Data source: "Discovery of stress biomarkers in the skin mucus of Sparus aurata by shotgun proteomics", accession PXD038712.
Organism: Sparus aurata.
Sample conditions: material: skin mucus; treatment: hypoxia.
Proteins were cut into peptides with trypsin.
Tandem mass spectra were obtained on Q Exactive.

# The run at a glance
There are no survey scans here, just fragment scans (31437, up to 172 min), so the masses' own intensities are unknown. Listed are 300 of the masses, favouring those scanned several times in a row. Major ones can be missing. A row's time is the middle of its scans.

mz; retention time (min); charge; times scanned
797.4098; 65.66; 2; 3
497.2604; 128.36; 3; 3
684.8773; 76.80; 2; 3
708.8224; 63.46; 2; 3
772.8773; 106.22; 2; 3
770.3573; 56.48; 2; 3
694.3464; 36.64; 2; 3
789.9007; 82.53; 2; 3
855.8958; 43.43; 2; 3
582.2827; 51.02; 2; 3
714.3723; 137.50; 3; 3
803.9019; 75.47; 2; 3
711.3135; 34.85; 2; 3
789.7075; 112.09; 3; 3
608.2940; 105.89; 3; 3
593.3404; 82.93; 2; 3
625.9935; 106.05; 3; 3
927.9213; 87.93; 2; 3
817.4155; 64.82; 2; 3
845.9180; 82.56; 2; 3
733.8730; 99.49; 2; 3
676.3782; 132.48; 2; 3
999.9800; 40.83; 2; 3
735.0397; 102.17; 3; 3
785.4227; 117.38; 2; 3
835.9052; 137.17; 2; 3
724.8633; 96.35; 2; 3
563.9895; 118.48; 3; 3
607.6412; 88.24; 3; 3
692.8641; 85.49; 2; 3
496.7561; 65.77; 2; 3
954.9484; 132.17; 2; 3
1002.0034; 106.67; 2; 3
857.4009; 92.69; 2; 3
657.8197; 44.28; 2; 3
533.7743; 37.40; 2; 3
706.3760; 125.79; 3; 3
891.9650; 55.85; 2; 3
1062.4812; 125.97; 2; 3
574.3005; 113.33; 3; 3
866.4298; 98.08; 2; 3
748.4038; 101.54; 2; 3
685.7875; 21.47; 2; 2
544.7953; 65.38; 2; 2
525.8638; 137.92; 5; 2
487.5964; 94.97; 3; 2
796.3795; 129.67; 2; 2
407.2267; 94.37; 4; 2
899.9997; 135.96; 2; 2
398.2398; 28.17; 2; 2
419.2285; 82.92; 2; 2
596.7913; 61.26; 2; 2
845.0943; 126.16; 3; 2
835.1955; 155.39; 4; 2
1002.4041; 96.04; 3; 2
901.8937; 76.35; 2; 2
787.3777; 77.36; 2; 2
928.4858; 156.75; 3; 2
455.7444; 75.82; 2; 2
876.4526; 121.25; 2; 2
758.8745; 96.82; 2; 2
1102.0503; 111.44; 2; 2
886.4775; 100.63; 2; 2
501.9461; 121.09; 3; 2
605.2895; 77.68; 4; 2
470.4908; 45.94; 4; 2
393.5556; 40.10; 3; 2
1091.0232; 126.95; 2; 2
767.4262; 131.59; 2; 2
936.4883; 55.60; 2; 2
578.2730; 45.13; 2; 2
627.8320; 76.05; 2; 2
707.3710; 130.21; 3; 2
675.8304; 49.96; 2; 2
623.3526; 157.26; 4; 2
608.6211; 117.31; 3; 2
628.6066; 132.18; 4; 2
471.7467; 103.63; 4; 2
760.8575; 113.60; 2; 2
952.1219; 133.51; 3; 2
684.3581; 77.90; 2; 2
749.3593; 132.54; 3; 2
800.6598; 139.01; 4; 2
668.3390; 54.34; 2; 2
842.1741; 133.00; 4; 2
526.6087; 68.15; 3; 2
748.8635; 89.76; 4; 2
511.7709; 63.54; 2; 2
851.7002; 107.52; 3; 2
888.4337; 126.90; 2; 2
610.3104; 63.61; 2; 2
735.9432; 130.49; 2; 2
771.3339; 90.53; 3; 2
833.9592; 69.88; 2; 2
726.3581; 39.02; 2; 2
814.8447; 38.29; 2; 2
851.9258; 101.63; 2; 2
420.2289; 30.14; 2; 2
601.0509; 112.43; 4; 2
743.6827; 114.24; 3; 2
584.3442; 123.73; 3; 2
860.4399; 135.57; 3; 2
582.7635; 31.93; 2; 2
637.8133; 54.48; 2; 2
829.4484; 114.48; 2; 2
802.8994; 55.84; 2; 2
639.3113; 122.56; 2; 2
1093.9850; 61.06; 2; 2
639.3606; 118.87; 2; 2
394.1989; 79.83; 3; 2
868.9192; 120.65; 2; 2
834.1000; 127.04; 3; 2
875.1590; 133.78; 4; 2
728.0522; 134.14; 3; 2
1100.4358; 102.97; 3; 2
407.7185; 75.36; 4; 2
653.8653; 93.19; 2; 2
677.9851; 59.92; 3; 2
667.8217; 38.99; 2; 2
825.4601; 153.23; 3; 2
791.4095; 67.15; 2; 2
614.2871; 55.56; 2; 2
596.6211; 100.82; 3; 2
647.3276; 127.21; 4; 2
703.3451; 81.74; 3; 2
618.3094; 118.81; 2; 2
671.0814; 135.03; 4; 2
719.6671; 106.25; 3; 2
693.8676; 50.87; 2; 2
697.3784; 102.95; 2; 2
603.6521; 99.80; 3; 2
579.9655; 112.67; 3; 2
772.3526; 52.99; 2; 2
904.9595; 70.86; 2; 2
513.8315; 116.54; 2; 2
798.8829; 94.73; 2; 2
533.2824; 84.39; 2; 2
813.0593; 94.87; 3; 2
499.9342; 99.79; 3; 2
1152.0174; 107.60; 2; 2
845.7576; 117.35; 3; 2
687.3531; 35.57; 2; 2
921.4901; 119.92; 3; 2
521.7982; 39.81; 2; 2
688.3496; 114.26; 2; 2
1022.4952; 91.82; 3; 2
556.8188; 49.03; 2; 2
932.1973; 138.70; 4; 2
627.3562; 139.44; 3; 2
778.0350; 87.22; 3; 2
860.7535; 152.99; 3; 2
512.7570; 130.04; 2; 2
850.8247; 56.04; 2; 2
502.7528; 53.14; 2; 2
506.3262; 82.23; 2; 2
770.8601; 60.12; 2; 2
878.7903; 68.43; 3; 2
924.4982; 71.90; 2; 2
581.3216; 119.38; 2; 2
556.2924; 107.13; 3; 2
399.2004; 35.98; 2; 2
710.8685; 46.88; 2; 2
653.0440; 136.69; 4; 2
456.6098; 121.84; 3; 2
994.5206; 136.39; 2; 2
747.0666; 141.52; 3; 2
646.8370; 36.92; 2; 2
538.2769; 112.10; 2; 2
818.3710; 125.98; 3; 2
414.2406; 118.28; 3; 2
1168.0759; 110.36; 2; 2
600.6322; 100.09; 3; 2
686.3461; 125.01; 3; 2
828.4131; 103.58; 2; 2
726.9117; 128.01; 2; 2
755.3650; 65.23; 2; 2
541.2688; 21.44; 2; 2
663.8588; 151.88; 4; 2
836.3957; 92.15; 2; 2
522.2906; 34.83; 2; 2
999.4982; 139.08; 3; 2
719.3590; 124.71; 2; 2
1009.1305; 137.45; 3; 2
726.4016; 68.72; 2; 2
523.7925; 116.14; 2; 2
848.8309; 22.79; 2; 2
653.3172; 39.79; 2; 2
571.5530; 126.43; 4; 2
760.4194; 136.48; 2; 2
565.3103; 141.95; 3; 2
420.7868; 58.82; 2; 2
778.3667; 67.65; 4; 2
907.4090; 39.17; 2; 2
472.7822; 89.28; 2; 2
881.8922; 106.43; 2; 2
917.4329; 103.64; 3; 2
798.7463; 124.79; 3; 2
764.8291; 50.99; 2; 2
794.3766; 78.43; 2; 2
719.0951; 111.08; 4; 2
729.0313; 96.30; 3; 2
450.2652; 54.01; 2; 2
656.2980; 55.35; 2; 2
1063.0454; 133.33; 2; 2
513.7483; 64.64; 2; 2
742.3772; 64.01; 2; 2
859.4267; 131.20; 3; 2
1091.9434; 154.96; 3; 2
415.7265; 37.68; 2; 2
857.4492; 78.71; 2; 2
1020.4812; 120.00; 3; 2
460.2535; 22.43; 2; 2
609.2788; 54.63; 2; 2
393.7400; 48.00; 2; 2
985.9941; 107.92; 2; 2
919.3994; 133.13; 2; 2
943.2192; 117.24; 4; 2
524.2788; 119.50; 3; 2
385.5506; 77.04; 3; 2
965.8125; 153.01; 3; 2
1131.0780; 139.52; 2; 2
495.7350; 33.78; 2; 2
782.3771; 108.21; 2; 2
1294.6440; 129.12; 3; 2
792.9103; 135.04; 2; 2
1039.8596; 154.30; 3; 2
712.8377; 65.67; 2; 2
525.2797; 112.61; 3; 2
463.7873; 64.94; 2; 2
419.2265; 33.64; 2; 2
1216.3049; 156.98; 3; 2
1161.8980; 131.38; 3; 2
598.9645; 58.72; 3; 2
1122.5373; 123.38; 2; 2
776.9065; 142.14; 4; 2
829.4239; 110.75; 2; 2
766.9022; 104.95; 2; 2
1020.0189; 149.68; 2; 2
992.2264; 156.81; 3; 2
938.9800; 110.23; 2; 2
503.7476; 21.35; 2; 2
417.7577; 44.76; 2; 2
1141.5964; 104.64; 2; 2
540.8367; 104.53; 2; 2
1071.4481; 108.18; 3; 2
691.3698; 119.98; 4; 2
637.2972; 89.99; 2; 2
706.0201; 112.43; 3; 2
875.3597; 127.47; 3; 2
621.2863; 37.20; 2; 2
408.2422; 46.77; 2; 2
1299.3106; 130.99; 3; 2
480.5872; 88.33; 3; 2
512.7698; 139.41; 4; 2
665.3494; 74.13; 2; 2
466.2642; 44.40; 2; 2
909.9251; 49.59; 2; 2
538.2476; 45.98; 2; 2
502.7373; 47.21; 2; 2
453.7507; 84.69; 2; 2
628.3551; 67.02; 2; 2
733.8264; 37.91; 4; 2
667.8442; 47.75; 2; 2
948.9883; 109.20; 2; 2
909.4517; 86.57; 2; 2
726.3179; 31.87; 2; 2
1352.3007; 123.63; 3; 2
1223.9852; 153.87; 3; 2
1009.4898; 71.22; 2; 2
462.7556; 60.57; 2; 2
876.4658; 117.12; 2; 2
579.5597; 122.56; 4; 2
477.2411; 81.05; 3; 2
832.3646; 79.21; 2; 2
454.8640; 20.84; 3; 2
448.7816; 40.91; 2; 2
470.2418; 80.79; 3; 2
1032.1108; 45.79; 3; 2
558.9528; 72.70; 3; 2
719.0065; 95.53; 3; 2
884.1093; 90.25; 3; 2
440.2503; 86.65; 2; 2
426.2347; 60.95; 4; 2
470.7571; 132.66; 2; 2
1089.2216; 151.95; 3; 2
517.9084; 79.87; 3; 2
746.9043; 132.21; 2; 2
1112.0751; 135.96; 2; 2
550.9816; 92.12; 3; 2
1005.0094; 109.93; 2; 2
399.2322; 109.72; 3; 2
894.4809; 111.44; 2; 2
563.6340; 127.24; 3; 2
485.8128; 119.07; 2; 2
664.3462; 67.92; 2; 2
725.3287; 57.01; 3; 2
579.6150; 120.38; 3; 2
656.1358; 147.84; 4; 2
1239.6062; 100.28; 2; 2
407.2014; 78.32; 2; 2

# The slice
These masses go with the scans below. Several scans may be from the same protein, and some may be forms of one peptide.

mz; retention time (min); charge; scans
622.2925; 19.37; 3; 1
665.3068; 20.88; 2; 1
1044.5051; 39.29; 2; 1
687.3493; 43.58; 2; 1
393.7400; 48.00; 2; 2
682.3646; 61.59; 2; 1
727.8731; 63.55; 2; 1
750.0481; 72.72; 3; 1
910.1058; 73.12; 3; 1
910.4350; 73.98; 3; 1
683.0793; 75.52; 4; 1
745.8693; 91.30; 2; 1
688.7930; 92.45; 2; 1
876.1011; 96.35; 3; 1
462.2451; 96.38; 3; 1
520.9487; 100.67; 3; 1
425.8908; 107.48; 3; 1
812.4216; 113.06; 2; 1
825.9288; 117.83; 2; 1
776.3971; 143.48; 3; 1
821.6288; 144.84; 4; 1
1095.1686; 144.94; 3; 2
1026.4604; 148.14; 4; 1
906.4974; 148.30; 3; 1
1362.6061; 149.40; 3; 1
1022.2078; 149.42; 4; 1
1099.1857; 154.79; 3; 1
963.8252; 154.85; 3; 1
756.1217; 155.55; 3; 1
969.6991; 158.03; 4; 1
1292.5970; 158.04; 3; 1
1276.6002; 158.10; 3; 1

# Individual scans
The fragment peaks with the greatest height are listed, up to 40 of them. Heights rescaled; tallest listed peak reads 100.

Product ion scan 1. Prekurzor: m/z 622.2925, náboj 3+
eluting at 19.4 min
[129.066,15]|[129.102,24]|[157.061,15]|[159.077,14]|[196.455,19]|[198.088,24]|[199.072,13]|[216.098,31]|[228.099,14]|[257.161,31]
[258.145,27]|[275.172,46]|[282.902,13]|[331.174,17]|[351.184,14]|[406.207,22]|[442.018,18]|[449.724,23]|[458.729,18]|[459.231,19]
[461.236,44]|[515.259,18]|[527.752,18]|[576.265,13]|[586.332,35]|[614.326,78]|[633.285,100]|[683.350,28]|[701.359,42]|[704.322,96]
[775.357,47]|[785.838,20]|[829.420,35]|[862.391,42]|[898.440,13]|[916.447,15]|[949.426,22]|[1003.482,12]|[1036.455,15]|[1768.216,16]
ID: SSRPSVSQSSSAAGDADQK - very high
Source protein: Rho GTPase activating protein 27 (ARHGAP27, A0A671YAS6)
Matched peaks:
129.066  int AG
129.102  y1-H2O
157.061  b2-H2O
159.077  int SA
198.088  int SQ-H2O
216.098  int SQ
257.161  y2-H2O
258.145  y2-NH3
275.172  y2
331.174  b3
351.184  b7++
406.207  b8-H2O++
449.724  b9-H2O++
458.729  b9++
459.231  b9++ M+1
461.236  y4
515.259  b5
576.265  y5
586.332  a6
614.326  b6
633.285  y6
683.350  b7-H2O
701.359  b7
704.322  y7
775.357  y8
829.420  b8
862.391  y9
898.440  b9-H2O
916.447  b9
949.426  y10
1003.482  b10
1036.455  y11

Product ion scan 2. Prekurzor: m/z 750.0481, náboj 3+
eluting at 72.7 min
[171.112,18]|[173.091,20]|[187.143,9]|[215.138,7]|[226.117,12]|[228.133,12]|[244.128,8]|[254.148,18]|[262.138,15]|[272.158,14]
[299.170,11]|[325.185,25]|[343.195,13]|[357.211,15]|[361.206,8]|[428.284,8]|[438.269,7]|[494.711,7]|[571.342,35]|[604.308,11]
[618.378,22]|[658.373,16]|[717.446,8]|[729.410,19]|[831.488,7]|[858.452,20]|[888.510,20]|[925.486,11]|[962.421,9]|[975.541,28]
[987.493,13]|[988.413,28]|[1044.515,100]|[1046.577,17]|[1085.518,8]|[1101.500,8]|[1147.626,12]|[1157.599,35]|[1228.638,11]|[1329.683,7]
ID: IKDDDTQGDITASGNVSSLAIK - high
Source protein: E3 SUMO-protein ligase RanBP2 (RANBP2, A0A671X3V7)
Matched peaks:
254.148  int SLA-H2O
272.158  int SLA
357.211  b3
494.711  b9++
618.378  y6
717.446  y7
831.488  y8
888.510  y9
975.541  y10
988.413  b9
1046.577  y11
1101.500  b10
1147.626  y12

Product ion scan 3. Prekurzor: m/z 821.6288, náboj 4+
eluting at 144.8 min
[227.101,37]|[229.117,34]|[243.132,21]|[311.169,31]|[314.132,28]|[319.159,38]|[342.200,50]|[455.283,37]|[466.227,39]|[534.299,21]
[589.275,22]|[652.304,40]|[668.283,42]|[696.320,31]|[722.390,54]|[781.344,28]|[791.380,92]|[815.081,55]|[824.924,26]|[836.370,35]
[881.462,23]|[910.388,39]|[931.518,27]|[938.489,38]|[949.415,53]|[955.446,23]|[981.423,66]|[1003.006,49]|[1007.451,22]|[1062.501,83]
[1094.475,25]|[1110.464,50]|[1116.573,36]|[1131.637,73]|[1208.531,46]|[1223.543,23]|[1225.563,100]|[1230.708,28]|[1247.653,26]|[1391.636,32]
ID: KSDLFQDDLYPDTAGPEPALEAEEWFDGK - high
Source protein: Coronin (CORO1C, A0A671X2Y6)
Matched peaks:
227.101  int PE
229.117  int DL
243.132  int LE
314.132  b3-NH3
319.159  y3
466.227  y4
652.304  y5
696.320  y12++
781.344  y6
910.388  y7
949.415  b8
981.423  y8
1062.501  b9
1110.464  y9
1208.531  b10-NH3
1223.543  y10
1225.563  b10
1391.636  y12

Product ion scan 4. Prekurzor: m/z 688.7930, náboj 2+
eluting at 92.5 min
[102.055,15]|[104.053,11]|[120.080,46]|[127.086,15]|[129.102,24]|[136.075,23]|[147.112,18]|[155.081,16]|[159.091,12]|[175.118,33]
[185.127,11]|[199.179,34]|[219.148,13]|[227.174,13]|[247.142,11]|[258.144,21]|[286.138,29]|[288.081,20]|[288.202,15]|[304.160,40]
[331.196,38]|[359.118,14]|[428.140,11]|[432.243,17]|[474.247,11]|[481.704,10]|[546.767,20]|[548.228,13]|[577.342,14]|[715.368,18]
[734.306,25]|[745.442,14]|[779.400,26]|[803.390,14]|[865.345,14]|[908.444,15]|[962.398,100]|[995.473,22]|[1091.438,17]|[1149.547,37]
ID: DGIEPMWEDER - very high
Source protein: Eukaryotic translation initiation factor 4eb (EIF4E, A0A671WV84)
Matched peaks:
102.055  imm. E
104.053  imm. M
159.091  imm. W
175.118  y1
258.144  a3
286.138  b3
304.160  y2
481.704  y7++
548.228  y4
734.306  y5
865.345  y6
962.398  y7
1091.438  y8
Probably mixed in: ILGPSESDAFLAR [z=2] - b2 227.174, y5 577.342, y7 779.400, y8 908.444, y9 995.473, y11 1149.547

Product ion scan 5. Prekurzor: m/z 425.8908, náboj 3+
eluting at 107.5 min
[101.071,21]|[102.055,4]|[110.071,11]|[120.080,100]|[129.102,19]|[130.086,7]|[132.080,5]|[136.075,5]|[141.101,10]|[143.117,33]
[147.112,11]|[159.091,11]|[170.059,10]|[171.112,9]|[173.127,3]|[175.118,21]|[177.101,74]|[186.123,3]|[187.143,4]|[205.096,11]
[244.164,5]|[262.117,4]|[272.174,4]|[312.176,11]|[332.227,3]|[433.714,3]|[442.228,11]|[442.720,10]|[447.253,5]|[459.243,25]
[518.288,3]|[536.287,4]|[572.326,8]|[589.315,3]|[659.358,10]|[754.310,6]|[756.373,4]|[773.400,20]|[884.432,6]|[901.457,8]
ID: GFGLQNSIFHR - very high
Source protein: E3 SUMO-protein ligase RanBP2 (RANBP2, A0A671X3V7)
Matched peaks:
101.071  imm. Q
110.071  imm. H
120.080  imm. F
143.117  int GL-CO
171.112  int GL
175.118  y1
177.101  a2
205.096  b2
262.117  b3
312.176  y2
442.228  y7-H2O++
442.720  y7-NH3++
459.243  y3
536.287  y9++
572.326  y4
659.358  y5
756.373  y6-NH3
773.400  y6
884.432  y7-NH3
901.457  y7

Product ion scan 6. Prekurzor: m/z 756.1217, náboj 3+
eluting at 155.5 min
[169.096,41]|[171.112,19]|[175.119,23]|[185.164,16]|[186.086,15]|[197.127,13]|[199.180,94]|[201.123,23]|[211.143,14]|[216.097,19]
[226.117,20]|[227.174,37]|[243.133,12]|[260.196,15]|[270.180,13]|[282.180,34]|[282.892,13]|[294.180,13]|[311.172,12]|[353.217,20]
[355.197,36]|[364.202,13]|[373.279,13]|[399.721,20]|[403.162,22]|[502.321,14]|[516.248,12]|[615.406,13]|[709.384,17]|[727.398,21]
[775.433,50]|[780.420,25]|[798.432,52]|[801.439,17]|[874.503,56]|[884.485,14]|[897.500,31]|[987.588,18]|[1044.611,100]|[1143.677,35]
ID: IIPAIATTTAAVVGLVC(+57.02)LELIK - high
Source protein: E1 ubiquitin-activating enzyme (uba1, A0A671UQN0)
Matched peaks:
169.096  int PA
171.112  int AV
199.180  a2
211.143  int IP
227.174  b2
243.133  int LE
260.196  y2
270.180  int AVV
282.180  int IPA
353.217  int PAIA
373.279  y3
403.162  int C(+57.02)LE
502.321  y4
516.248  int C(+57.02)LEL
615.406  y5
775.433  y6
874.503  y7
987.588  y8
1044.611  y9
1143.677  y10

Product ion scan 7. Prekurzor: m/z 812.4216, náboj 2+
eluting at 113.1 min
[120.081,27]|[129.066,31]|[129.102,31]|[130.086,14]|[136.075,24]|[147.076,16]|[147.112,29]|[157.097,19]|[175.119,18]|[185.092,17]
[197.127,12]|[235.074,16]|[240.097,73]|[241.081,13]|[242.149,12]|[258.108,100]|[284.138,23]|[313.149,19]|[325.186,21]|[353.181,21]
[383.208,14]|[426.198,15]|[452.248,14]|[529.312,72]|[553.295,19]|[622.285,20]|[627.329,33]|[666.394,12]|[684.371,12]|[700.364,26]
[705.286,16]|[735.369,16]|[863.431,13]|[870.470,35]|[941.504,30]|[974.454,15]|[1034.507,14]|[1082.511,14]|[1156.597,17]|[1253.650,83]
ID: EQLPSQAGIFTFGTK - very high
Source protein: E3 SUMO-protein ligase RanBP2 (RANBP2, A0A671X3V7)
Matched peaks:
120.081  imm. F
129.066  int AG
129.102  y1-H2O
130.086  y1-NH3
147.112  y1
157.097  int PS-CO
185.092  int PS
240.097  b2-H2O
241.081  b2-NH3
242.149  int QL
258.108  b2
313.149  int PSQ
353.181  b3-H2O
452.248  y4
553.295  y5
627.329  y12++
700.364  y6
870.470  y8
941.504  y9
1156.597  y11
1253.650  y12

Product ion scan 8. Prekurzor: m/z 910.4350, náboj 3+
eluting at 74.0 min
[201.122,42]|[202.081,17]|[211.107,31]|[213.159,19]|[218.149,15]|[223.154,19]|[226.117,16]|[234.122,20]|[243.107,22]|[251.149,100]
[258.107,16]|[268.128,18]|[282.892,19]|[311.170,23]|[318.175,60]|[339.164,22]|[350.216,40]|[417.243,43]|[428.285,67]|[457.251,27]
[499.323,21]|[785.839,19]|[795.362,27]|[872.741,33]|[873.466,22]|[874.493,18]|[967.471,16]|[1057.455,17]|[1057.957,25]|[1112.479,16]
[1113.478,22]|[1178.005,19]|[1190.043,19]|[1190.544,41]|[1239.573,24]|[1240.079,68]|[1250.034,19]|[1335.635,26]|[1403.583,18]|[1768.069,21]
ID: IHVSDQDLQNSNSSVDDSRLEELK isolated at M+1 - low
Source protein: E1 ubiquitin-activating enzyme (uba1, A0A671UQN0), if the peptide is right
Matched peaks:
223.154  a2
251.149  b2
350.216  b3
795.362  b7
874.493  y7
967.471  y17++
1190.043  y21++
1190.544  y21++ M+1
1239.573  y22++
1240.079  y22++ M+1

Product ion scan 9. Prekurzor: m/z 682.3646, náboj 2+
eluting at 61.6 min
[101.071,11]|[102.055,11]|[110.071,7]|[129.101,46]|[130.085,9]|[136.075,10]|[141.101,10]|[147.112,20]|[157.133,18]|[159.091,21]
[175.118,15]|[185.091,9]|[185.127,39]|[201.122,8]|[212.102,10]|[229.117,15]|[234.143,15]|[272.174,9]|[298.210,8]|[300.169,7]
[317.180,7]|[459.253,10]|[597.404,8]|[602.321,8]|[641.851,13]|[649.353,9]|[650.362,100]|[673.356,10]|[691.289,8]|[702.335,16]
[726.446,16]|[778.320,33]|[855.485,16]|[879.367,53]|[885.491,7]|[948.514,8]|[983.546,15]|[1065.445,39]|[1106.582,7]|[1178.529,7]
ID: RIITLEEQM(+15.99)SK - very high
Source protein: Coronin (CORO1C, A0A671X2Y6)
Matched peaks:
101.071  imm. Q
102.055  imm. E
129.101  y1-H2O
130.085  y1-NH3
147.112  y1
234.143  y2
317.180  y3-CH4SO
597.404  b5
650.362  precursor-CH4SO++
673.356  precursor-H2O++
726.446  b6
855.485  b7
983.546  b8
Probably mixed in: IAIWTSNC(+57.02)QNR [z=2] - y1 175.118, b2 185.127, b3 298.210, y5 691.289, y6 778.320, y7 879.367, y8 1065.445, y9 1178.529

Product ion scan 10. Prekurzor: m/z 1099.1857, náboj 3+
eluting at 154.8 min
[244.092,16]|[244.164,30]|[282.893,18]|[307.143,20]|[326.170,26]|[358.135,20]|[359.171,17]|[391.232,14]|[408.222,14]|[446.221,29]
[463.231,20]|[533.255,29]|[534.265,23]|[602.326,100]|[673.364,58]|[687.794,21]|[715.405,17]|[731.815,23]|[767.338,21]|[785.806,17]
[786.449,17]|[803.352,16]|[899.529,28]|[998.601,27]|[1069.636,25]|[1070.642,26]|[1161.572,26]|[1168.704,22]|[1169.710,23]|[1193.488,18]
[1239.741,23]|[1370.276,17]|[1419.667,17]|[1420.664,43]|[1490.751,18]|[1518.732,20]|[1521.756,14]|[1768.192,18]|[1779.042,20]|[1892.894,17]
ID: C(+57.02)QGPNTFDSPSTVAAAMAGSLAGIMDVLSPDSK - low
Source protein: C3/C5 convertase (si:ch1073-280e3.1, A0A671TJ84), if the peptide is right
Matched peaks:
446.221  y4
533.255  y5
673.364  y13++
1161.572  y11

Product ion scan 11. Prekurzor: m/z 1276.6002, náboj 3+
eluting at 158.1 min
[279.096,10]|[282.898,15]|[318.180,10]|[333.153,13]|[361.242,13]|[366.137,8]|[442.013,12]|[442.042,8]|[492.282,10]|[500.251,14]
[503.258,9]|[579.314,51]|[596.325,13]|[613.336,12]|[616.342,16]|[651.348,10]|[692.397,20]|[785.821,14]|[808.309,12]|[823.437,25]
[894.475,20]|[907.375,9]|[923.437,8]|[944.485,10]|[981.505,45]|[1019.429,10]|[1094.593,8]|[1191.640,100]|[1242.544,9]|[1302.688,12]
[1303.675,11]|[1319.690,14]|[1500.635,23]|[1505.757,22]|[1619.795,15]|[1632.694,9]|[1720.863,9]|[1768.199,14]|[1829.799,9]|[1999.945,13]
ID: GLFGQLFC(+57.02)DFGEEMVVYDTNGEQPLSAMISMITK - very high
Source protein: E1 ubiquitin-activating enzyme (uba1, A0A671UQN0)
Matched peaks:
279.096  int YD
318.180  b3
333.153  int FGQ
361.242  y3
492.282  y4
500.251  int PLSAM
503.258  b5
579.314  y5
596.325  y11++
613.336  int PLSAMI
616.342  b6
651.348  y12-H2O++
692.397  y6
823.437  y7
894.475  y8
923.437  b8
981.505  y9
1094.593  y10
1191.640  y11
1242.544  b11
1319.690  y12
1500.635  b13
1505.757  y14
1619.795  y15
1720.863  y16
1829.799  b16

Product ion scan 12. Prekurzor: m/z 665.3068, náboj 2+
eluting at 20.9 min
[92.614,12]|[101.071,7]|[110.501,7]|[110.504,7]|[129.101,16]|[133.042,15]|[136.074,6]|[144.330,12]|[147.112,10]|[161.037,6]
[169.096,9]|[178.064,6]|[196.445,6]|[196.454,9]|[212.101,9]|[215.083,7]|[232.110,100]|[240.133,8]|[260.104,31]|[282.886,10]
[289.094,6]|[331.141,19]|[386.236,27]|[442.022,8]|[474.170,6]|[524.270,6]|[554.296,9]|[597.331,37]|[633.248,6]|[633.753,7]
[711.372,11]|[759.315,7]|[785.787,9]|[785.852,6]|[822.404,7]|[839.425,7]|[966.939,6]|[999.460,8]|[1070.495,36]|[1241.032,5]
ID: C(+57.02)VAC(+57.02)QNPNPAAK - very high
Source protein: E3 SUMO-protein ligase RanBP2 (RANBP2, A0A671X3V7)
Matched peaks:
101.071  imm. Q
129.101  y1-H2O
133.042  a1
147.112  y1
169.096  int PA
212.101  int NP
232.110  a2
240.133  int PAA
260.104  b2
289.094  int C(+57.02)Q
331.141  b3
386.236  y4
474.170  int AC(+57.02)QN
597.331  y6
711.372  y7
822.404  y8-NH3
839.425  y8
999.460  y9
1070.495  y10

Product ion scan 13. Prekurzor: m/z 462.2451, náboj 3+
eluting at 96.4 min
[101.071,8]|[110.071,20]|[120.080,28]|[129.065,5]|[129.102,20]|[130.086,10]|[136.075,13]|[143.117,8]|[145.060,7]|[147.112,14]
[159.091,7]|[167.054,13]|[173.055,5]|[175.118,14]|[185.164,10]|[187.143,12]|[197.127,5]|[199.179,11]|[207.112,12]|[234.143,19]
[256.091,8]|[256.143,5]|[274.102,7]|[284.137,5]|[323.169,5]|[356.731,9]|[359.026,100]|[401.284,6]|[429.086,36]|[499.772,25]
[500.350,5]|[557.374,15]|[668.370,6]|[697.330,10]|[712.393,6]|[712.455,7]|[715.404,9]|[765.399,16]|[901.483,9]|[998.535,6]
ID: DGTLPWLRPDSK - very high
Source protein: S-adenosylmethionine synthase (MAT2A, A0A671UVG1) (or a close relative)
Matched peaks:
129.102  y1-H2O
130.086  y1-NH3
145.060  a2
147.112  y1
159.091  imm. W
173.055  b2
234.143  y2
256.091  b3-H2O
274.102  b3
499.772  y8++
715.404  y6
765.399  int PWLRPD
901.483  y7
998.535  y8

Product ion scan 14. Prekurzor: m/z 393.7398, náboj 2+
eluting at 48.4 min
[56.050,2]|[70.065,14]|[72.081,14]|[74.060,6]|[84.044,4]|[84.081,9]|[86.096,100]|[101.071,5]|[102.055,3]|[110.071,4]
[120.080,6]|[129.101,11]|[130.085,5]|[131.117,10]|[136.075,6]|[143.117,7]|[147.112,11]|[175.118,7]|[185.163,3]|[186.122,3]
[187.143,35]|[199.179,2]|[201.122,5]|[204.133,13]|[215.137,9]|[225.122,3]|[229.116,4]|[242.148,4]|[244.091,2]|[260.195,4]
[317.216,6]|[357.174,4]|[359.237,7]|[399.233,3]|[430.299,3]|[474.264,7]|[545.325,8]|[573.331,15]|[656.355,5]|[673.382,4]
ID: LQDLLGK - moderate or IQDLLGK - very low
Source protein: E1 ubiquitin-activating enzyme (uba1, A0A671UQN0)
Matched peaks for the first candidate:
84.044  imm. Q-NH3
84.081  imm. K-NH3
86.096  imm. L/I
101.071  imm. Q
129.101  y1-H2O
130.085  y1-NH3
147.112  y1
186.122  y2-H2O
201.122  int DL-CO
204.133  y2
225.122  b2-NH3
229.116  int DL
242.148  b2
244.091  int QD
317.216  y3
357.174  b3
430.299  y4
545.325  y5
656.355  y6-NH3
673.382  y6

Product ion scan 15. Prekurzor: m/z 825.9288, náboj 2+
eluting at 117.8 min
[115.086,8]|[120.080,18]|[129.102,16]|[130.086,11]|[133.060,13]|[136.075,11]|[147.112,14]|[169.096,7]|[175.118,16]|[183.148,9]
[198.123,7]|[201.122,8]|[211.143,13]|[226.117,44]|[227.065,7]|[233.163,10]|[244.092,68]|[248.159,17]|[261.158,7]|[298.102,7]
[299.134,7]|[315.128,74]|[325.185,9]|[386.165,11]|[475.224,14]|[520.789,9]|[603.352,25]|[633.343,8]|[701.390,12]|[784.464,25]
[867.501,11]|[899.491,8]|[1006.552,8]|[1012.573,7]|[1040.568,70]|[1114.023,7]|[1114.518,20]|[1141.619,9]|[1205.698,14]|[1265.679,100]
ID: DQAAPQPLELLANDR - very high
Source protein: E3 SUMO-protein ligase RanBP2 (RANBP2, A0A671X3V7)
Matched peaks:
169.096  int AP
175.118  y1
183.148  int PL-CO
198.123  int PQ-CO
211.143  int PL
226.117  int PQ
227.065  b2-NH3
244.092  b2
298.102  b3-NH3
315.128  b3
386.165  b4
475.224  y4
520.789  y9++
633.343  y11++
701.390  y6
1040.568  y9
1265.679  y11

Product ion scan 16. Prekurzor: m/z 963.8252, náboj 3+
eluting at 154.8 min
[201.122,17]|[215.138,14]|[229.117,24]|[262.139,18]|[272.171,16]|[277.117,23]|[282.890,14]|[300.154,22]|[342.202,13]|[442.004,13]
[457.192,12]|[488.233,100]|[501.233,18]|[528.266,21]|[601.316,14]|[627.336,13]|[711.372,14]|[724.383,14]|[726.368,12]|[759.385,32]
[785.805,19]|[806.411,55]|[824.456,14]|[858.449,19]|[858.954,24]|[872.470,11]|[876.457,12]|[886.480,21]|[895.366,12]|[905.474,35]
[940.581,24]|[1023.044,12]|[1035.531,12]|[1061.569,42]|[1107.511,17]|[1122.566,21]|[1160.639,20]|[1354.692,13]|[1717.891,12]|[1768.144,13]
ID: ITESGEYDLVLIDFGLSYISALPEDK isolated at M+2 - high
Source protein: non-specific serine/threonine protein kinase (TP53RK, A0A671YH52)
Matched peaks:
215.138  b2
262.139  y2
342.202  int LID
488.233  b5
601.316  y5
711.372  y13-H2O++
759.385  y7
872.470  y8
895.366  b8
1035.531  y9
1107.511  b10
1122.566  y10

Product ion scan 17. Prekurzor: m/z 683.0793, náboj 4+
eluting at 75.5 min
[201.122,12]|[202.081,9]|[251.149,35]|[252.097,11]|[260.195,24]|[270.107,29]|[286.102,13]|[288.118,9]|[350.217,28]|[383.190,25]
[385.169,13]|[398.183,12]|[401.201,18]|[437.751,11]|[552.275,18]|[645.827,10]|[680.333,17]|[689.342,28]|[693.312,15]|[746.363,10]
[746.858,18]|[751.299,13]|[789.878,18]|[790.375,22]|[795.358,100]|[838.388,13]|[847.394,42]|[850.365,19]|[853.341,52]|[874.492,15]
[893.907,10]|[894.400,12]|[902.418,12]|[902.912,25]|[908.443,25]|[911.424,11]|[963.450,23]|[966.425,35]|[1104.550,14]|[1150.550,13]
ID: IHVSDQDLQNSN(+0.98)SSVDDSRLEELK - low or IHVSDQDLQN(+0.98)SNSSVDDSRLEELK - low
Source protein: E1 ubiquitin-activating enzyme (uba1, A0A671UQN0)
Matched peaks for the first candidate:
202.081  int NS
251.149  b2
260.195  y2
350.217  b3
398.183  b7++
437.751  y7++
552.275  b5
645.827  y11++
680.333  b6
689.342  y12++
746.858  y13++
790.375  y14++
795.358  b7
838.388  y15-H2O++
847.394  y15++
874.492  y7
902.418  y16-H2O++
902.912  y16-NH3++
908.443  b8
911.424  y16++
1104.550  y9
1150.550  b10

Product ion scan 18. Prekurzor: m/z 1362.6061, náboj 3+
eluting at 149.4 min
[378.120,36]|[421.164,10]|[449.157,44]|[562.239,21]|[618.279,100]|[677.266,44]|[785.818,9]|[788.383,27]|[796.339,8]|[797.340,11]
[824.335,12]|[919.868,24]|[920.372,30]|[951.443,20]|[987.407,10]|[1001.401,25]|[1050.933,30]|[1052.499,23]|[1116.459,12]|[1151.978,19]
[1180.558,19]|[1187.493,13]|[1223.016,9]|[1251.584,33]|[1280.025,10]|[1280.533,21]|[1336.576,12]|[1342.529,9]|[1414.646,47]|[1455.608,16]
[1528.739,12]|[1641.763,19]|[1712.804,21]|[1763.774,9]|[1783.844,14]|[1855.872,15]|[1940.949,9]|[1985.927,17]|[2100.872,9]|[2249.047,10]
ID: C(+39.99)PHALDFSTSNELHMDYVMAAANLYAQTYGLPGSSDR - moderate
Source protein: E1 ubiquitin-activating enzyme (uba1, A0A671UQN0), if the peptide is right
Matched peaks:
378.120  b3
421.164  a4
449.157  b4
562.239  b5
618.279  y6
677.266  b6
788.383  y8
796.339  a7
824.335  b7
919.868  b16++
920.372  b16++ M+1
951.443  y9
1001.401  b17++
1050.933  b18++
1052.499  y10
1116.459  b19++
1151.978  b20++
1180.558  y11
1187.493  b21++
1223.016  b22++
1251.584  y12
1280.025  b23++
1280.533  b23++ M+1
1336.576  b24++
1342.529  b12
1414.646  y13
1455.608  b13
1641.763  y15
1712.804  y16
1783.844  y17
1985.927  y19
2100.872  b18

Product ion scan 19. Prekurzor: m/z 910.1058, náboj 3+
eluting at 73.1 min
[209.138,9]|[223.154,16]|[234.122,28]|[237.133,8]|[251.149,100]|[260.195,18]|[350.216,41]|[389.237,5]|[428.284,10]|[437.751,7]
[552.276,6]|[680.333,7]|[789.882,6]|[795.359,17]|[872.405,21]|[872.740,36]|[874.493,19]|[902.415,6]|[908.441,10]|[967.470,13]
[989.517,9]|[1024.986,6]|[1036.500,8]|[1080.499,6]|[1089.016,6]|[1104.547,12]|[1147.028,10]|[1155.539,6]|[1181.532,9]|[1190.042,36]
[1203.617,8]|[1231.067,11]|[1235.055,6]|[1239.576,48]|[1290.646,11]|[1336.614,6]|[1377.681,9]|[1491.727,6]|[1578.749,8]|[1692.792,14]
ID: IHVSDQDLQNSNSSVDDSRLEELK - very high
Source protein: E1 ubiquitin-activating enzyme (uba1, A0A671UQN0)
Matched peaks:
209.138  int HV-CO
223.154  a2
237.133  int HV
251.149  b2
260.195  y2
350.216  b3
389.237  y3
437.751  y7++
552.276  b5
680.333  b6
789.882  y14++
795.359  b7
872.405  y23+++
872.740  y23+++ M+1
874.493  y7
902.415  y16-NH3++
908.441  b8
967.470  y17++
989.517  y8
1024.986  y18++
1036.500  b9
1080.499  y19-NH3++
1089.016  y19++
1104.547  y9
1181.532  y21-NH3++
1190.042  y21++
1203.617  y10
1231.067  y22-NH3++
1235.055  b22++
1239.576  y22++
1290.646  y11
1377.681  y12
1491.727  y13
1578.749  y14
1692.792  y15

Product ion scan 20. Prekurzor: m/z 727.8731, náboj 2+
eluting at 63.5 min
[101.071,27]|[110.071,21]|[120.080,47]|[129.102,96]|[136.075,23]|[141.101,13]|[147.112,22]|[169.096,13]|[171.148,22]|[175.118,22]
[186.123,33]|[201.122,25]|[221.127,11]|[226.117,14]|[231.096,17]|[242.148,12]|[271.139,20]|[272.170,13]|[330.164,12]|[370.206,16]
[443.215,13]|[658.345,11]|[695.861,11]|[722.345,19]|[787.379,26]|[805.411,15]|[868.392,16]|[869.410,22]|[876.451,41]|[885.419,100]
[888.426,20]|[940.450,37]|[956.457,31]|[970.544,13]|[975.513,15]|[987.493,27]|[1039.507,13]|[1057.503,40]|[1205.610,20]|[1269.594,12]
ID: VGLQTAPNELC(+57.02)PR - high
Source protein: E3 ubiquitin-protein ligase (UBR1, A0A671W4F3)
Matched peaks:
101.071  imm. Q
129.102  a2
175.118  y1
272.170  y2
443.215  y7++
868.392  y7-NH3
885.419  y7
956.457  y8
1057.503  y9
Probably mixed in: VVNGVVTPLDEGEK [z=2] - y1 147.112, b4 370.206, y7 787.379, y8 888.426, y9 987.493

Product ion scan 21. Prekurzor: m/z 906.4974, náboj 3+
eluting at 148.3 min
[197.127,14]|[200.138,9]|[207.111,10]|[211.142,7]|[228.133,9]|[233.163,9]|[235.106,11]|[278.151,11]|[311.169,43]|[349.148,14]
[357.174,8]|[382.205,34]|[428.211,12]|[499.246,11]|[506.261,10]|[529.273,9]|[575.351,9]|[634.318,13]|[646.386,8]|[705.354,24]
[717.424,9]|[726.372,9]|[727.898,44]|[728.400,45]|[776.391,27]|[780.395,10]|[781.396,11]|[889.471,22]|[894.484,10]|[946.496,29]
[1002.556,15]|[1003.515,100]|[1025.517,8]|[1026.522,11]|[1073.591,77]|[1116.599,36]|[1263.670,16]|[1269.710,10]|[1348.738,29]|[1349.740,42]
ID: KLSFVAAGDLAPVNAFIGGLAAQEVMK - very high
Source protein: E1 ubiquitin-activating enzyme (uba1, A0A671UQN0)
Matched peaks:
197.127  int PV
207.111  int SF-CO
228.133  int IGG
235.106  int SF
278.151  y2
311.169  int PVN
357.174  int QEV
382.205  int APVN
428.211  int AQEV
506.261  y4
529.273  int PVNAF
575.351  b5
634.318  y5
646.386  b6
705.354  y6
717.424  b7
727.898  b15++
728.400  b15++ M+1
776.391  y7
889.471  b9
946.496  y9
1002.556  b10
1003.515  y10
1073.591  b11
1116.599  y11
1263.670  y12
1269.710  b13

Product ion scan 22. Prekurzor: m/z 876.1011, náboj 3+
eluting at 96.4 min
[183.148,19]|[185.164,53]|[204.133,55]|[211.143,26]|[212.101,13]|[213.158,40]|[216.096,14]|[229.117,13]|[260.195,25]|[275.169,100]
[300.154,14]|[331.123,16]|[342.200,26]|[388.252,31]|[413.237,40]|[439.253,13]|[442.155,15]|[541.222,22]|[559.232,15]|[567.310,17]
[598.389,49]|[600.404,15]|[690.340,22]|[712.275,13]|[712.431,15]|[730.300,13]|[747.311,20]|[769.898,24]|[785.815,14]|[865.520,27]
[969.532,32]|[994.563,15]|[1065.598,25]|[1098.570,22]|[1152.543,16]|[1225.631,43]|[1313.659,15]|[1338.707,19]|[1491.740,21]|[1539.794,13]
ID: ESENVSTPLVEQSQEEQNPLIAGK - high
Source protein: E3 SUMO-protein ligase RanBP2 (RANBP2, A0A671X3V7)
Matched peaks:
183.148  int PL-CO
185.164  int LV-CO
204.133  y2
211.143  int PL
212.101  int NP
213.158  int LV
216.096  int QS
229.117  int VE
275.169  y3
331.123  int SEN
342.200  int LVE
388.252  y4
439.253  int PLVE
442.155  b4-H2O
541.222  b5-H2O
559.232  b5
567.310  int PLVEQ
598.389  y6
712.431  y7
747.311  b7
969.532  y9
1098.570  y10
1313.659  y12

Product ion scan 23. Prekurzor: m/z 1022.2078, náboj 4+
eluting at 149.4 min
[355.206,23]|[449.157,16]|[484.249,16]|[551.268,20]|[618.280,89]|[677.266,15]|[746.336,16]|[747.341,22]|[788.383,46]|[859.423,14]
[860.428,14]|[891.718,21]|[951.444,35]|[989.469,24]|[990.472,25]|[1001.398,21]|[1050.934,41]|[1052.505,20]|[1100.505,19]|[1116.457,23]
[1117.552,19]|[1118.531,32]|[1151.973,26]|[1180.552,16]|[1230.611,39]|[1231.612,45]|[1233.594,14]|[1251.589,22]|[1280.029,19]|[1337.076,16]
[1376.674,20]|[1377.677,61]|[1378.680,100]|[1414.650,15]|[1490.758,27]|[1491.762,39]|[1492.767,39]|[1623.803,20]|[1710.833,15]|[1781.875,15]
ID: C(+39.99)PHALDFSTSNELHMDYVMAAANLYAQTYGLPGSSDR - very low
Source protein: E1 ubiquitin-activating enzyme (uba1, A0A671UQN0), if the peptide is right
Matched peaks:
449.157  b4
618.280  y6
677.266  b6
788.383  y8
951.444  y9
1001.398  b17++
1050.934  b18++
1116.457  b19++
1151.973  b20++
1180.552  y11
1251.589  y12
1280.029  b23++
1414.650  y13

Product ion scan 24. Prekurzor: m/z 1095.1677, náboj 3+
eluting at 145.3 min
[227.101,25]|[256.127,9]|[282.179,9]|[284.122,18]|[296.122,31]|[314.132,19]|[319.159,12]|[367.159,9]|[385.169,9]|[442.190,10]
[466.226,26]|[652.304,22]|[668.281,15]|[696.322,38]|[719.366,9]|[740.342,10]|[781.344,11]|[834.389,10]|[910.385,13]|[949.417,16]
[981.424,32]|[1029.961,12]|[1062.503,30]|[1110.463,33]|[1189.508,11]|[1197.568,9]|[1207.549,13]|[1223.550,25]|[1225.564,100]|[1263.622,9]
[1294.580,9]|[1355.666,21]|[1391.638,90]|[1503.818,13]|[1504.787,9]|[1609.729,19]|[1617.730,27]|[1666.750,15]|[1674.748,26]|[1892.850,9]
The same neutral mass as scan 3, in a different charge state and at about the same time. Recurring here: that scan's y5, y6, y7, y8, y9, y10, y12 and y12++.
ID: KSDLFQDDLYPDTAGPEPALEAEEWFDGK - very high
Source protein: Coronin (CORO1C, A0A671X2Y6)
Matched peaks:
227.101  int PE
282.179  int PAL
284.122  int GPE
314.132  b3-NH3
319.159  y3
385.169  int PDTA
442.190  int PDTAG
466.226  y4
652.304  y5
696.322  y12++
719.366  b6
781.344  y6
834.389  b7
910.385  y7
949.417  b8
981.424  y8
1029.961  y19++
1062.503  b9
1110.463  y9
1197.568  a10
1207.549  b10-H2O
1223.550  y10
1225.564  b10
1294.580  y11
1391.638  y12
1609.729  b14
1617.730  y14
1666.750  b15
1674.748  y15
1892.850  b17

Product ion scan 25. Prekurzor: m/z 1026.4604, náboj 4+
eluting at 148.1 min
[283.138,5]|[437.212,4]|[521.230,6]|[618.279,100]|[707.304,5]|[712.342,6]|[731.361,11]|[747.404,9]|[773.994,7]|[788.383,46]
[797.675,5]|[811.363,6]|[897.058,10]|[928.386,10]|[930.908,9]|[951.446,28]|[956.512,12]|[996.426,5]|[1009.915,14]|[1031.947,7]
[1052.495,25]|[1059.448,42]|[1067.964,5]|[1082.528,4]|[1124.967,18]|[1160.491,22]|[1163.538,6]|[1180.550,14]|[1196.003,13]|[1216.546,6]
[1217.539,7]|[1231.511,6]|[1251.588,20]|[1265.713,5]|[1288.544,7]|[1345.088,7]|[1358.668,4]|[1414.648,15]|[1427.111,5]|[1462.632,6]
ID: C(+57.02)PHALDFSTSNELHMDYVMAAANLYAQTYGLPGSSDR - high
Source protein: E1 ubiquitin-activating enzyme (uba1, A0A671UQN0)
Matched peaks:
437.212  int HALD
521.230  y5
618.279  y6
731.361  y7
773.994  b20+++
788.383  y8
797.675  b21+++
897.058  b24+++
928.386  b8
951.446  y9
1009.915  b17++
1052.495  y10
1059.448  b18++
1124.967  b19++
1160.491  b20++
1180.550  y11
1196.003  b21++
1231.511  b22++
1251.588  y12
1288.544  b23++
1345.088  b24++
1414.648  y13

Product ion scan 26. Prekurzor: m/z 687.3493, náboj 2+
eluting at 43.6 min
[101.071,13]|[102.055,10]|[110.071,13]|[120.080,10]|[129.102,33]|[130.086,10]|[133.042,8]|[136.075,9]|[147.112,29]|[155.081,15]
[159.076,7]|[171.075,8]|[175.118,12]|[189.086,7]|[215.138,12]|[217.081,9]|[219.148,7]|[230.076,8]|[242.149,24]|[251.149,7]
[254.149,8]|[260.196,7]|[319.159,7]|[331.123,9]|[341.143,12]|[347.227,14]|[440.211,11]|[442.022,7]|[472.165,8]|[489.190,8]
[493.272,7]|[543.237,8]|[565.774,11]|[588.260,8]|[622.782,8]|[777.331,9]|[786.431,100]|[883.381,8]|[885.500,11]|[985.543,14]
ID: ASTDNVPQDVSIK - very high
Source protein: C3/C5 convertase (si:ch1073-280e3.1, A0A671TJ84)
Matched peaks:
101.071  imm. Q
129.102  y1-H2O
130.086  y1-NH3
147.112  y1
159.076  b2
260.196  y2
331.123  int TDN
341.143  int PQD
347.227  y3
440.211  int VPQD
472.165  b5-NH3
489.190  b5
588.260  b6
786.431  y7
885.500  y8

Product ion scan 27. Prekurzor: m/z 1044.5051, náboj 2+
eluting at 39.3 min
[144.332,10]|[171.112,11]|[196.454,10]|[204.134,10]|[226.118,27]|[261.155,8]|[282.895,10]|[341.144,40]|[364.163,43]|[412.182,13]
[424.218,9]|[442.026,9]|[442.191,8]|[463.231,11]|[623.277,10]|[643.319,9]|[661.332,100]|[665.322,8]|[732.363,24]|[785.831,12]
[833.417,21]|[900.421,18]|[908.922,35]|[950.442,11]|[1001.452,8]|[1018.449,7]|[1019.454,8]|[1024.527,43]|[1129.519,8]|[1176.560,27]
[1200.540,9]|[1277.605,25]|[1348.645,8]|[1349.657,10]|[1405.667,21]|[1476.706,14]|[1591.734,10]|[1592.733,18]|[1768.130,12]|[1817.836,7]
ID: VATPQDAGATGSAQTAPTVC(+57.02)GK - very high
Source protein: E3 SUMO-protein ligase RanBP2 (RANBP2, A0A671X3V7)
Matched peaks:
171.112  b2
204.134  y2
226.118  int PQ
341.144  int PQD
364.163  y3
412.182  int PQDA
442.191  int TPQD
463.231  y4
643.319  y6-H2O
661.332  y6
665.322  b7-H2O
732.363  y7
833.417  y8
908.922  y19++
950.442  y20-H2O++
1176.560  y12
1277.605  y13
1348.645  y14
1349.657  y14 M+1
1405.667  y15
1476.706  y16
1591.734  y17
1592.733  y17 M+1

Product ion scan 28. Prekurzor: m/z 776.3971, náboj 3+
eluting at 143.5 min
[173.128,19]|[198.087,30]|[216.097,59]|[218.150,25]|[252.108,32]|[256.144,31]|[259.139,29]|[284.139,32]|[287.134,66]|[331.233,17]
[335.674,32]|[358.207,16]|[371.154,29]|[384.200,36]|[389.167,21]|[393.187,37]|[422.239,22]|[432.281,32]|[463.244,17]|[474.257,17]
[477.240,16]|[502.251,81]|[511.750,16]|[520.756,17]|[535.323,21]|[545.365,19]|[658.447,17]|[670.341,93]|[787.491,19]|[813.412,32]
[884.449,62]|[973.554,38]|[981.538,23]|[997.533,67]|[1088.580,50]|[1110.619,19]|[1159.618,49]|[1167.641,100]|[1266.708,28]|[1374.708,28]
ID: HNHLPAPWSQADGEELLTLAK - very high
Source protein: E1 ubiquitin-activating enzyme (uba1, A0A671UQN0)
Matched peaks:
198.087  int SQ-H2O
216.097  int SQ
218.150  y2
252.108  b2
256.144  int PW-CO
284.139  int PW
287.134  int SQA
331.233  y3
335.674  b6++
371.154  b3-H2O
384.200  b7++
389.167  b3
432.281  y4
474.257  a4
477.240  b8++
502.251  b4
511.750  b9-H2O++
520.756  b9++
545.365  y5
658.447  y6
670.341  b6
787.491  y7
973.554  y9
1088.580  y10
1159.618  y11
1374.708  y13

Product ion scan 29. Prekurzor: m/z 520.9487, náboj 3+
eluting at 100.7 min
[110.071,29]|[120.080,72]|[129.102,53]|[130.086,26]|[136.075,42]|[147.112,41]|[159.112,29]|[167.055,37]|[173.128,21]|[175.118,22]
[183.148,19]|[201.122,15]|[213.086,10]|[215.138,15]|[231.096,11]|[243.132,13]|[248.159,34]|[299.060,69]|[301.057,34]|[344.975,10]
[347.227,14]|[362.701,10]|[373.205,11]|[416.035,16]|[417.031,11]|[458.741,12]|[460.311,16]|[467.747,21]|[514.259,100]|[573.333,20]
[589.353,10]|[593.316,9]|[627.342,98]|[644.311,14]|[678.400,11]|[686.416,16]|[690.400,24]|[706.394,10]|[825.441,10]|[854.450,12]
ID: ERLDLPM(+15.99)TEIVTK - very high
Source protein: E1 ubiquitin-activating enzyme (uba1, A0A671UQN0)
Matched peaks:
129.102  y1-H2O
130.086  y1-NH3
147.112  y1
248.159  y2
347.227  y3
362.701  b6++
458.741  y8-H2O++
460.311  y4
467.747  y8++
514.259  b4
589.353  y5
627.342  b5
690.400  y6

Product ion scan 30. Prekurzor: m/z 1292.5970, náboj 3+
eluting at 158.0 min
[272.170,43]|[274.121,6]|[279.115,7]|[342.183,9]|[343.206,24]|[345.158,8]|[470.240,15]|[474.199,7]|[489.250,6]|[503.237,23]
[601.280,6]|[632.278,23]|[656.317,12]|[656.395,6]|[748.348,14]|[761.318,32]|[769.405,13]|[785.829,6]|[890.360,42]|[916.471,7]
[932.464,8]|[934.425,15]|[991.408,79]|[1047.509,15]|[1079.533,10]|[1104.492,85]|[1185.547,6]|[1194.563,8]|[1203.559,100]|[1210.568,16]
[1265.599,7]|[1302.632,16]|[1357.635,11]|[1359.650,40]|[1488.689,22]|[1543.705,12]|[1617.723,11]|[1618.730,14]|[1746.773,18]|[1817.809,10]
ID: FMPIMQWLYFDALEC(+57.02)LAEEEGVVLTEEEC(+57.02)APR - very high
Source protein: E1 ubiquitin-activating enzyme (uba1, A0A671UQN0)
Matched peaks:
272.170  y2
274.121  int C(+57.02)L
279.115  b2
342.183  int MPI
343.206  y3
345.158  int C(+57.02)LA
470.240  int PIMQ
474.199  int ALEC(+57.02)
489.250  b4
503.237  y4
632.278  y5
656.317  int PIMQW
748.348  b6
761.318  y6
769.405  int PIMQWL
890.360  y7
934.425  b7
991.408  y8
1047.509  b8
1104.492  y9
1185.547  y10-H2O
1203.559  y10
1210.568  b9
1302.632  y11
1357.635  b10
1359.650  y12
1488.689  y13
1543.705  b12
1617.723  y14
1618.730  y14 M+1
1746.773  y15
1817.809  y16

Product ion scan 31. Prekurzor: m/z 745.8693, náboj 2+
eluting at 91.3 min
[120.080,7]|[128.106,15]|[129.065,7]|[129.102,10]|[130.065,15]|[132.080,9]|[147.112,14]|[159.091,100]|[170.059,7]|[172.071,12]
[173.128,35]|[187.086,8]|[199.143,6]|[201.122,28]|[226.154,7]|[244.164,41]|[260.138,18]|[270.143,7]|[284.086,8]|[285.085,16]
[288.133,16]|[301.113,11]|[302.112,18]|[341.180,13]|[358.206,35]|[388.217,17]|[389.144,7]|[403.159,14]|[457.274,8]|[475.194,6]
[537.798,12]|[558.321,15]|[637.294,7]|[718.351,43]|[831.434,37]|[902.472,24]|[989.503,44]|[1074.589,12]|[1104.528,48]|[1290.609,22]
ID: VTWDSALC(+57.02)TVNPK - very high
Source protein: Coronin (CORO1C, A0A671X2Y6)
Matched peaks:
129.102  y1-H2O
147.112  y1
159.091  imm. W
173.128  a2
201.122  b2
226.154  y2-H2O
244.164  y2
260.138  int TW-CO
288.133  int TW
302.112  int WD
341.180  y3-NH3
358.206  y3
389.144  int WDS
403.159  int TWD
457.274  y4
475.194  int C(+57.02)TVN
558.321  y5
637.294  y11-NH3++
718.351  y6
831.434  y7
902.472  y8
989.503  y9
1104.528  y10
1290.609  y11

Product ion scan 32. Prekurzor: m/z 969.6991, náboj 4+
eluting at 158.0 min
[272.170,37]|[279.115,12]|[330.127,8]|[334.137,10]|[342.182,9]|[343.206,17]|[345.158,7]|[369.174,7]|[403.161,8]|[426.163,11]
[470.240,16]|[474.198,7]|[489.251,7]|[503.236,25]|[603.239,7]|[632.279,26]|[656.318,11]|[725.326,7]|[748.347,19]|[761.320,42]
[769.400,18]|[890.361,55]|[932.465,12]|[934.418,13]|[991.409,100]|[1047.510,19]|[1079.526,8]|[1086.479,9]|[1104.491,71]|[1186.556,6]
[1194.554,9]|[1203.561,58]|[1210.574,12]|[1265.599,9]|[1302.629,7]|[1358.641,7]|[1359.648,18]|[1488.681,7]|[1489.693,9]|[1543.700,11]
Same neutral mass as scan 30, in a different charge state and at about the same time. The peaks in common include that scan's y6, y7, y8, y9, y10, y11, y12 and y13.
ID: FMPIMQWLYFDALEC(+57.02)LAEEEGVVLTEEEC(+57.02)APR - very high
Source protein: E1 ubiquitin-activating enzyme (uba1, A0A671UQN0)
Matched peaks:
272.170  y2
279.115  b2
330.127  int AEE
334.137  int FDA
342.182  int MPI
343.206  y3
345.158  int C(+57.02)LA
403.161  int LEC(+57.02)
426.163  int YFD
470.240  int PIMQ
474.198  int ALEC(+57.02)
489.251  b4
503.236  y4
632.279  y5
656.318  int PIMQW
748.347  b6
761.320  y6
769.400  int PIMQWL
890.361  y7
934.418  b7
991.409  y8
1047.510  b8
1086.479  y9-H2O
1104.491  y9
1203.561  y10
1210.574  b9
1302.629  y11
1359.648  y12
1488.681  y13
1489.693  y13 M+1
1543.700  b12

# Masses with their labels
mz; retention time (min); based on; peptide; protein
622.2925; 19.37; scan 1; SSRPSVSQSSSAAGDADQK; ARHGAP27
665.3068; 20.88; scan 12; C(+57.02)VAC(+57.02)QNPNPAAK; RANBP2
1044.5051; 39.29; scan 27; VATPQDAGATGSAQTAPTVC(+57.02)GK; RANBP2
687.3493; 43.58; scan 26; ASTDNVPQDVSIK; C3/C5 convertase (A0A671TJ84)
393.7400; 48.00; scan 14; LQDLLGK (I or L uncertain); uba1
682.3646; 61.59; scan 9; RIITLEEQM(+15.99)SK; CORO1C
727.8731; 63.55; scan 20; VGLQTAPNELC(+57.02)PR; UBR1
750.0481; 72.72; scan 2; IKDDDTQGDITASGNVSSLAIK; RANBP2
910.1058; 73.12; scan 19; IHVSDQDLQNSNSSVDDSRLEELK; uba1
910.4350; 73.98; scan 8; IHVSDQDLQNSNSSVDDSRLEELK isolated at M+1 (only a guess); uba1, if the peptide is right
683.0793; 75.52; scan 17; IHVSDQDLQNSN(+0.98)SSVDDSRLEELK (site uncertain); uba1
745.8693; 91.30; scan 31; VTWDSALC(+57.02)TVNPK; CORO1C
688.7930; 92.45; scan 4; DGIEPMWEDER; EIF4E
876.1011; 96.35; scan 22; ESENVSTPLVEQSQEEQNPLIAGK; RANBP2
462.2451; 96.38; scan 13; DGTLPWLRPDSK; MAT2A (or a close relative)
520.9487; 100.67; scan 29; ERLDLPM(+15.99)TEIVTK; uba1
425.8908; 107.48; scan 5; GFGLQNSIFHR; RANBP2
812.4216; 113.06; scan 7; EQLPSQAGIFTFGTK; RANBP2
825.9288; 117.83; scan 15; DQAAPQPLELLANDR; RANBP2
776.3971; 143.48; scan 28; HNHLPAPWSQADGEELLTLAK; uba1
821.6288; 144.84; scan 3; KSDLFQDDLYPDTAGPEPALEAEEWFDGK; CORO1C
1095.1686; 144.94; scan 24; KSDLFQDDLYPDTAGPEPALEAEEWFDGK; CORO1C
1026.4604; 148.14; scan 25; C(+57.02)PHALDFSTSNELHMDYVMAAANLYAQTYGLPGSSDR; uba1
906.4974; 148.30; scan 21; KLSFVAAGDLAPVNAFIGGLAAQEVMK; uba1
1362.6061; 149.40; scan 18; C(+39.99)PHALDFSTSNELHMDYVMAAANLYAQTYGLPGSSDR (uncertain); uba1, if the peptide is right
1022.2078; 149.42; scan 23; C(+39.99)PHALDFSTSNELHMDYVMAAANLYAQTYGLPGSSDR (only a guess); uba1, if the peptide is right
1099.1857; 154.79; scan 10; C(+57.02)QGPNTFDSPSTVAAAMAGSLAGIMDVLSPDSK (uncertain); C3/C5 convertase (A0A671TJ84), if the peptide is right
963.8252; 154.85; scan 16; ITESGEYDLVLIDFGLSYISALPEDK isolated at M+2; TP53RK
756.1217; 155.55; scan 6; IIPAIATTTAAVVGLVC(+57.02)LELIK; uba1
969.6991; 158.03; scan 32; FMPIMQWLYFDALEC(+57.02)LAEEEGVVLTEEEC(+57.02)APR; uba1
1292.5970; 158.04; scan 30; FMPIMQWLYFDALEC(+57.02)LAEEEGVVLTEEEC(+57.02)APR; uba1
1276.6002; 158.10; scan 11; GLFGQLFC(+57.02)DFGEEMVVYDTNGEQPLSAMISMITK; uba1

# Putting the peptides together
- Scans 2, 5, 7, 12, 15, 22 and 27: 7 peptides of E3 SUMO-protein ligase RanBP2 (RANBP2, A0A671X3V7). These scans cover residues 337-351, 1137-1151, 1568-1579, 1791-1814, 2061-2082, 2326-2347 and 2973-2983 of its 3092 residues.
- Scans 3, 9, 24 and 31: 3 peptides of Coronin (CORO1C, A0A671X2Y6). These scans cover residues 733-745, 1054-1082 and 1161-1171 of its 1174 residues.
- Scans 6, 11, 14, 17, 19, 21, 25, 28, 29, 30 and 32: 9 peptides of E1 ubiquitin-activating enzyme (uba1, A0A671UQN0). These scans cover residues 226-259, 376-396, 418-444, 450-481, 496-502, 781-817, 840-863, 922-943 and 1041-1053 of its 1090 residues. Scans 8, 18 and 23 may belong here too.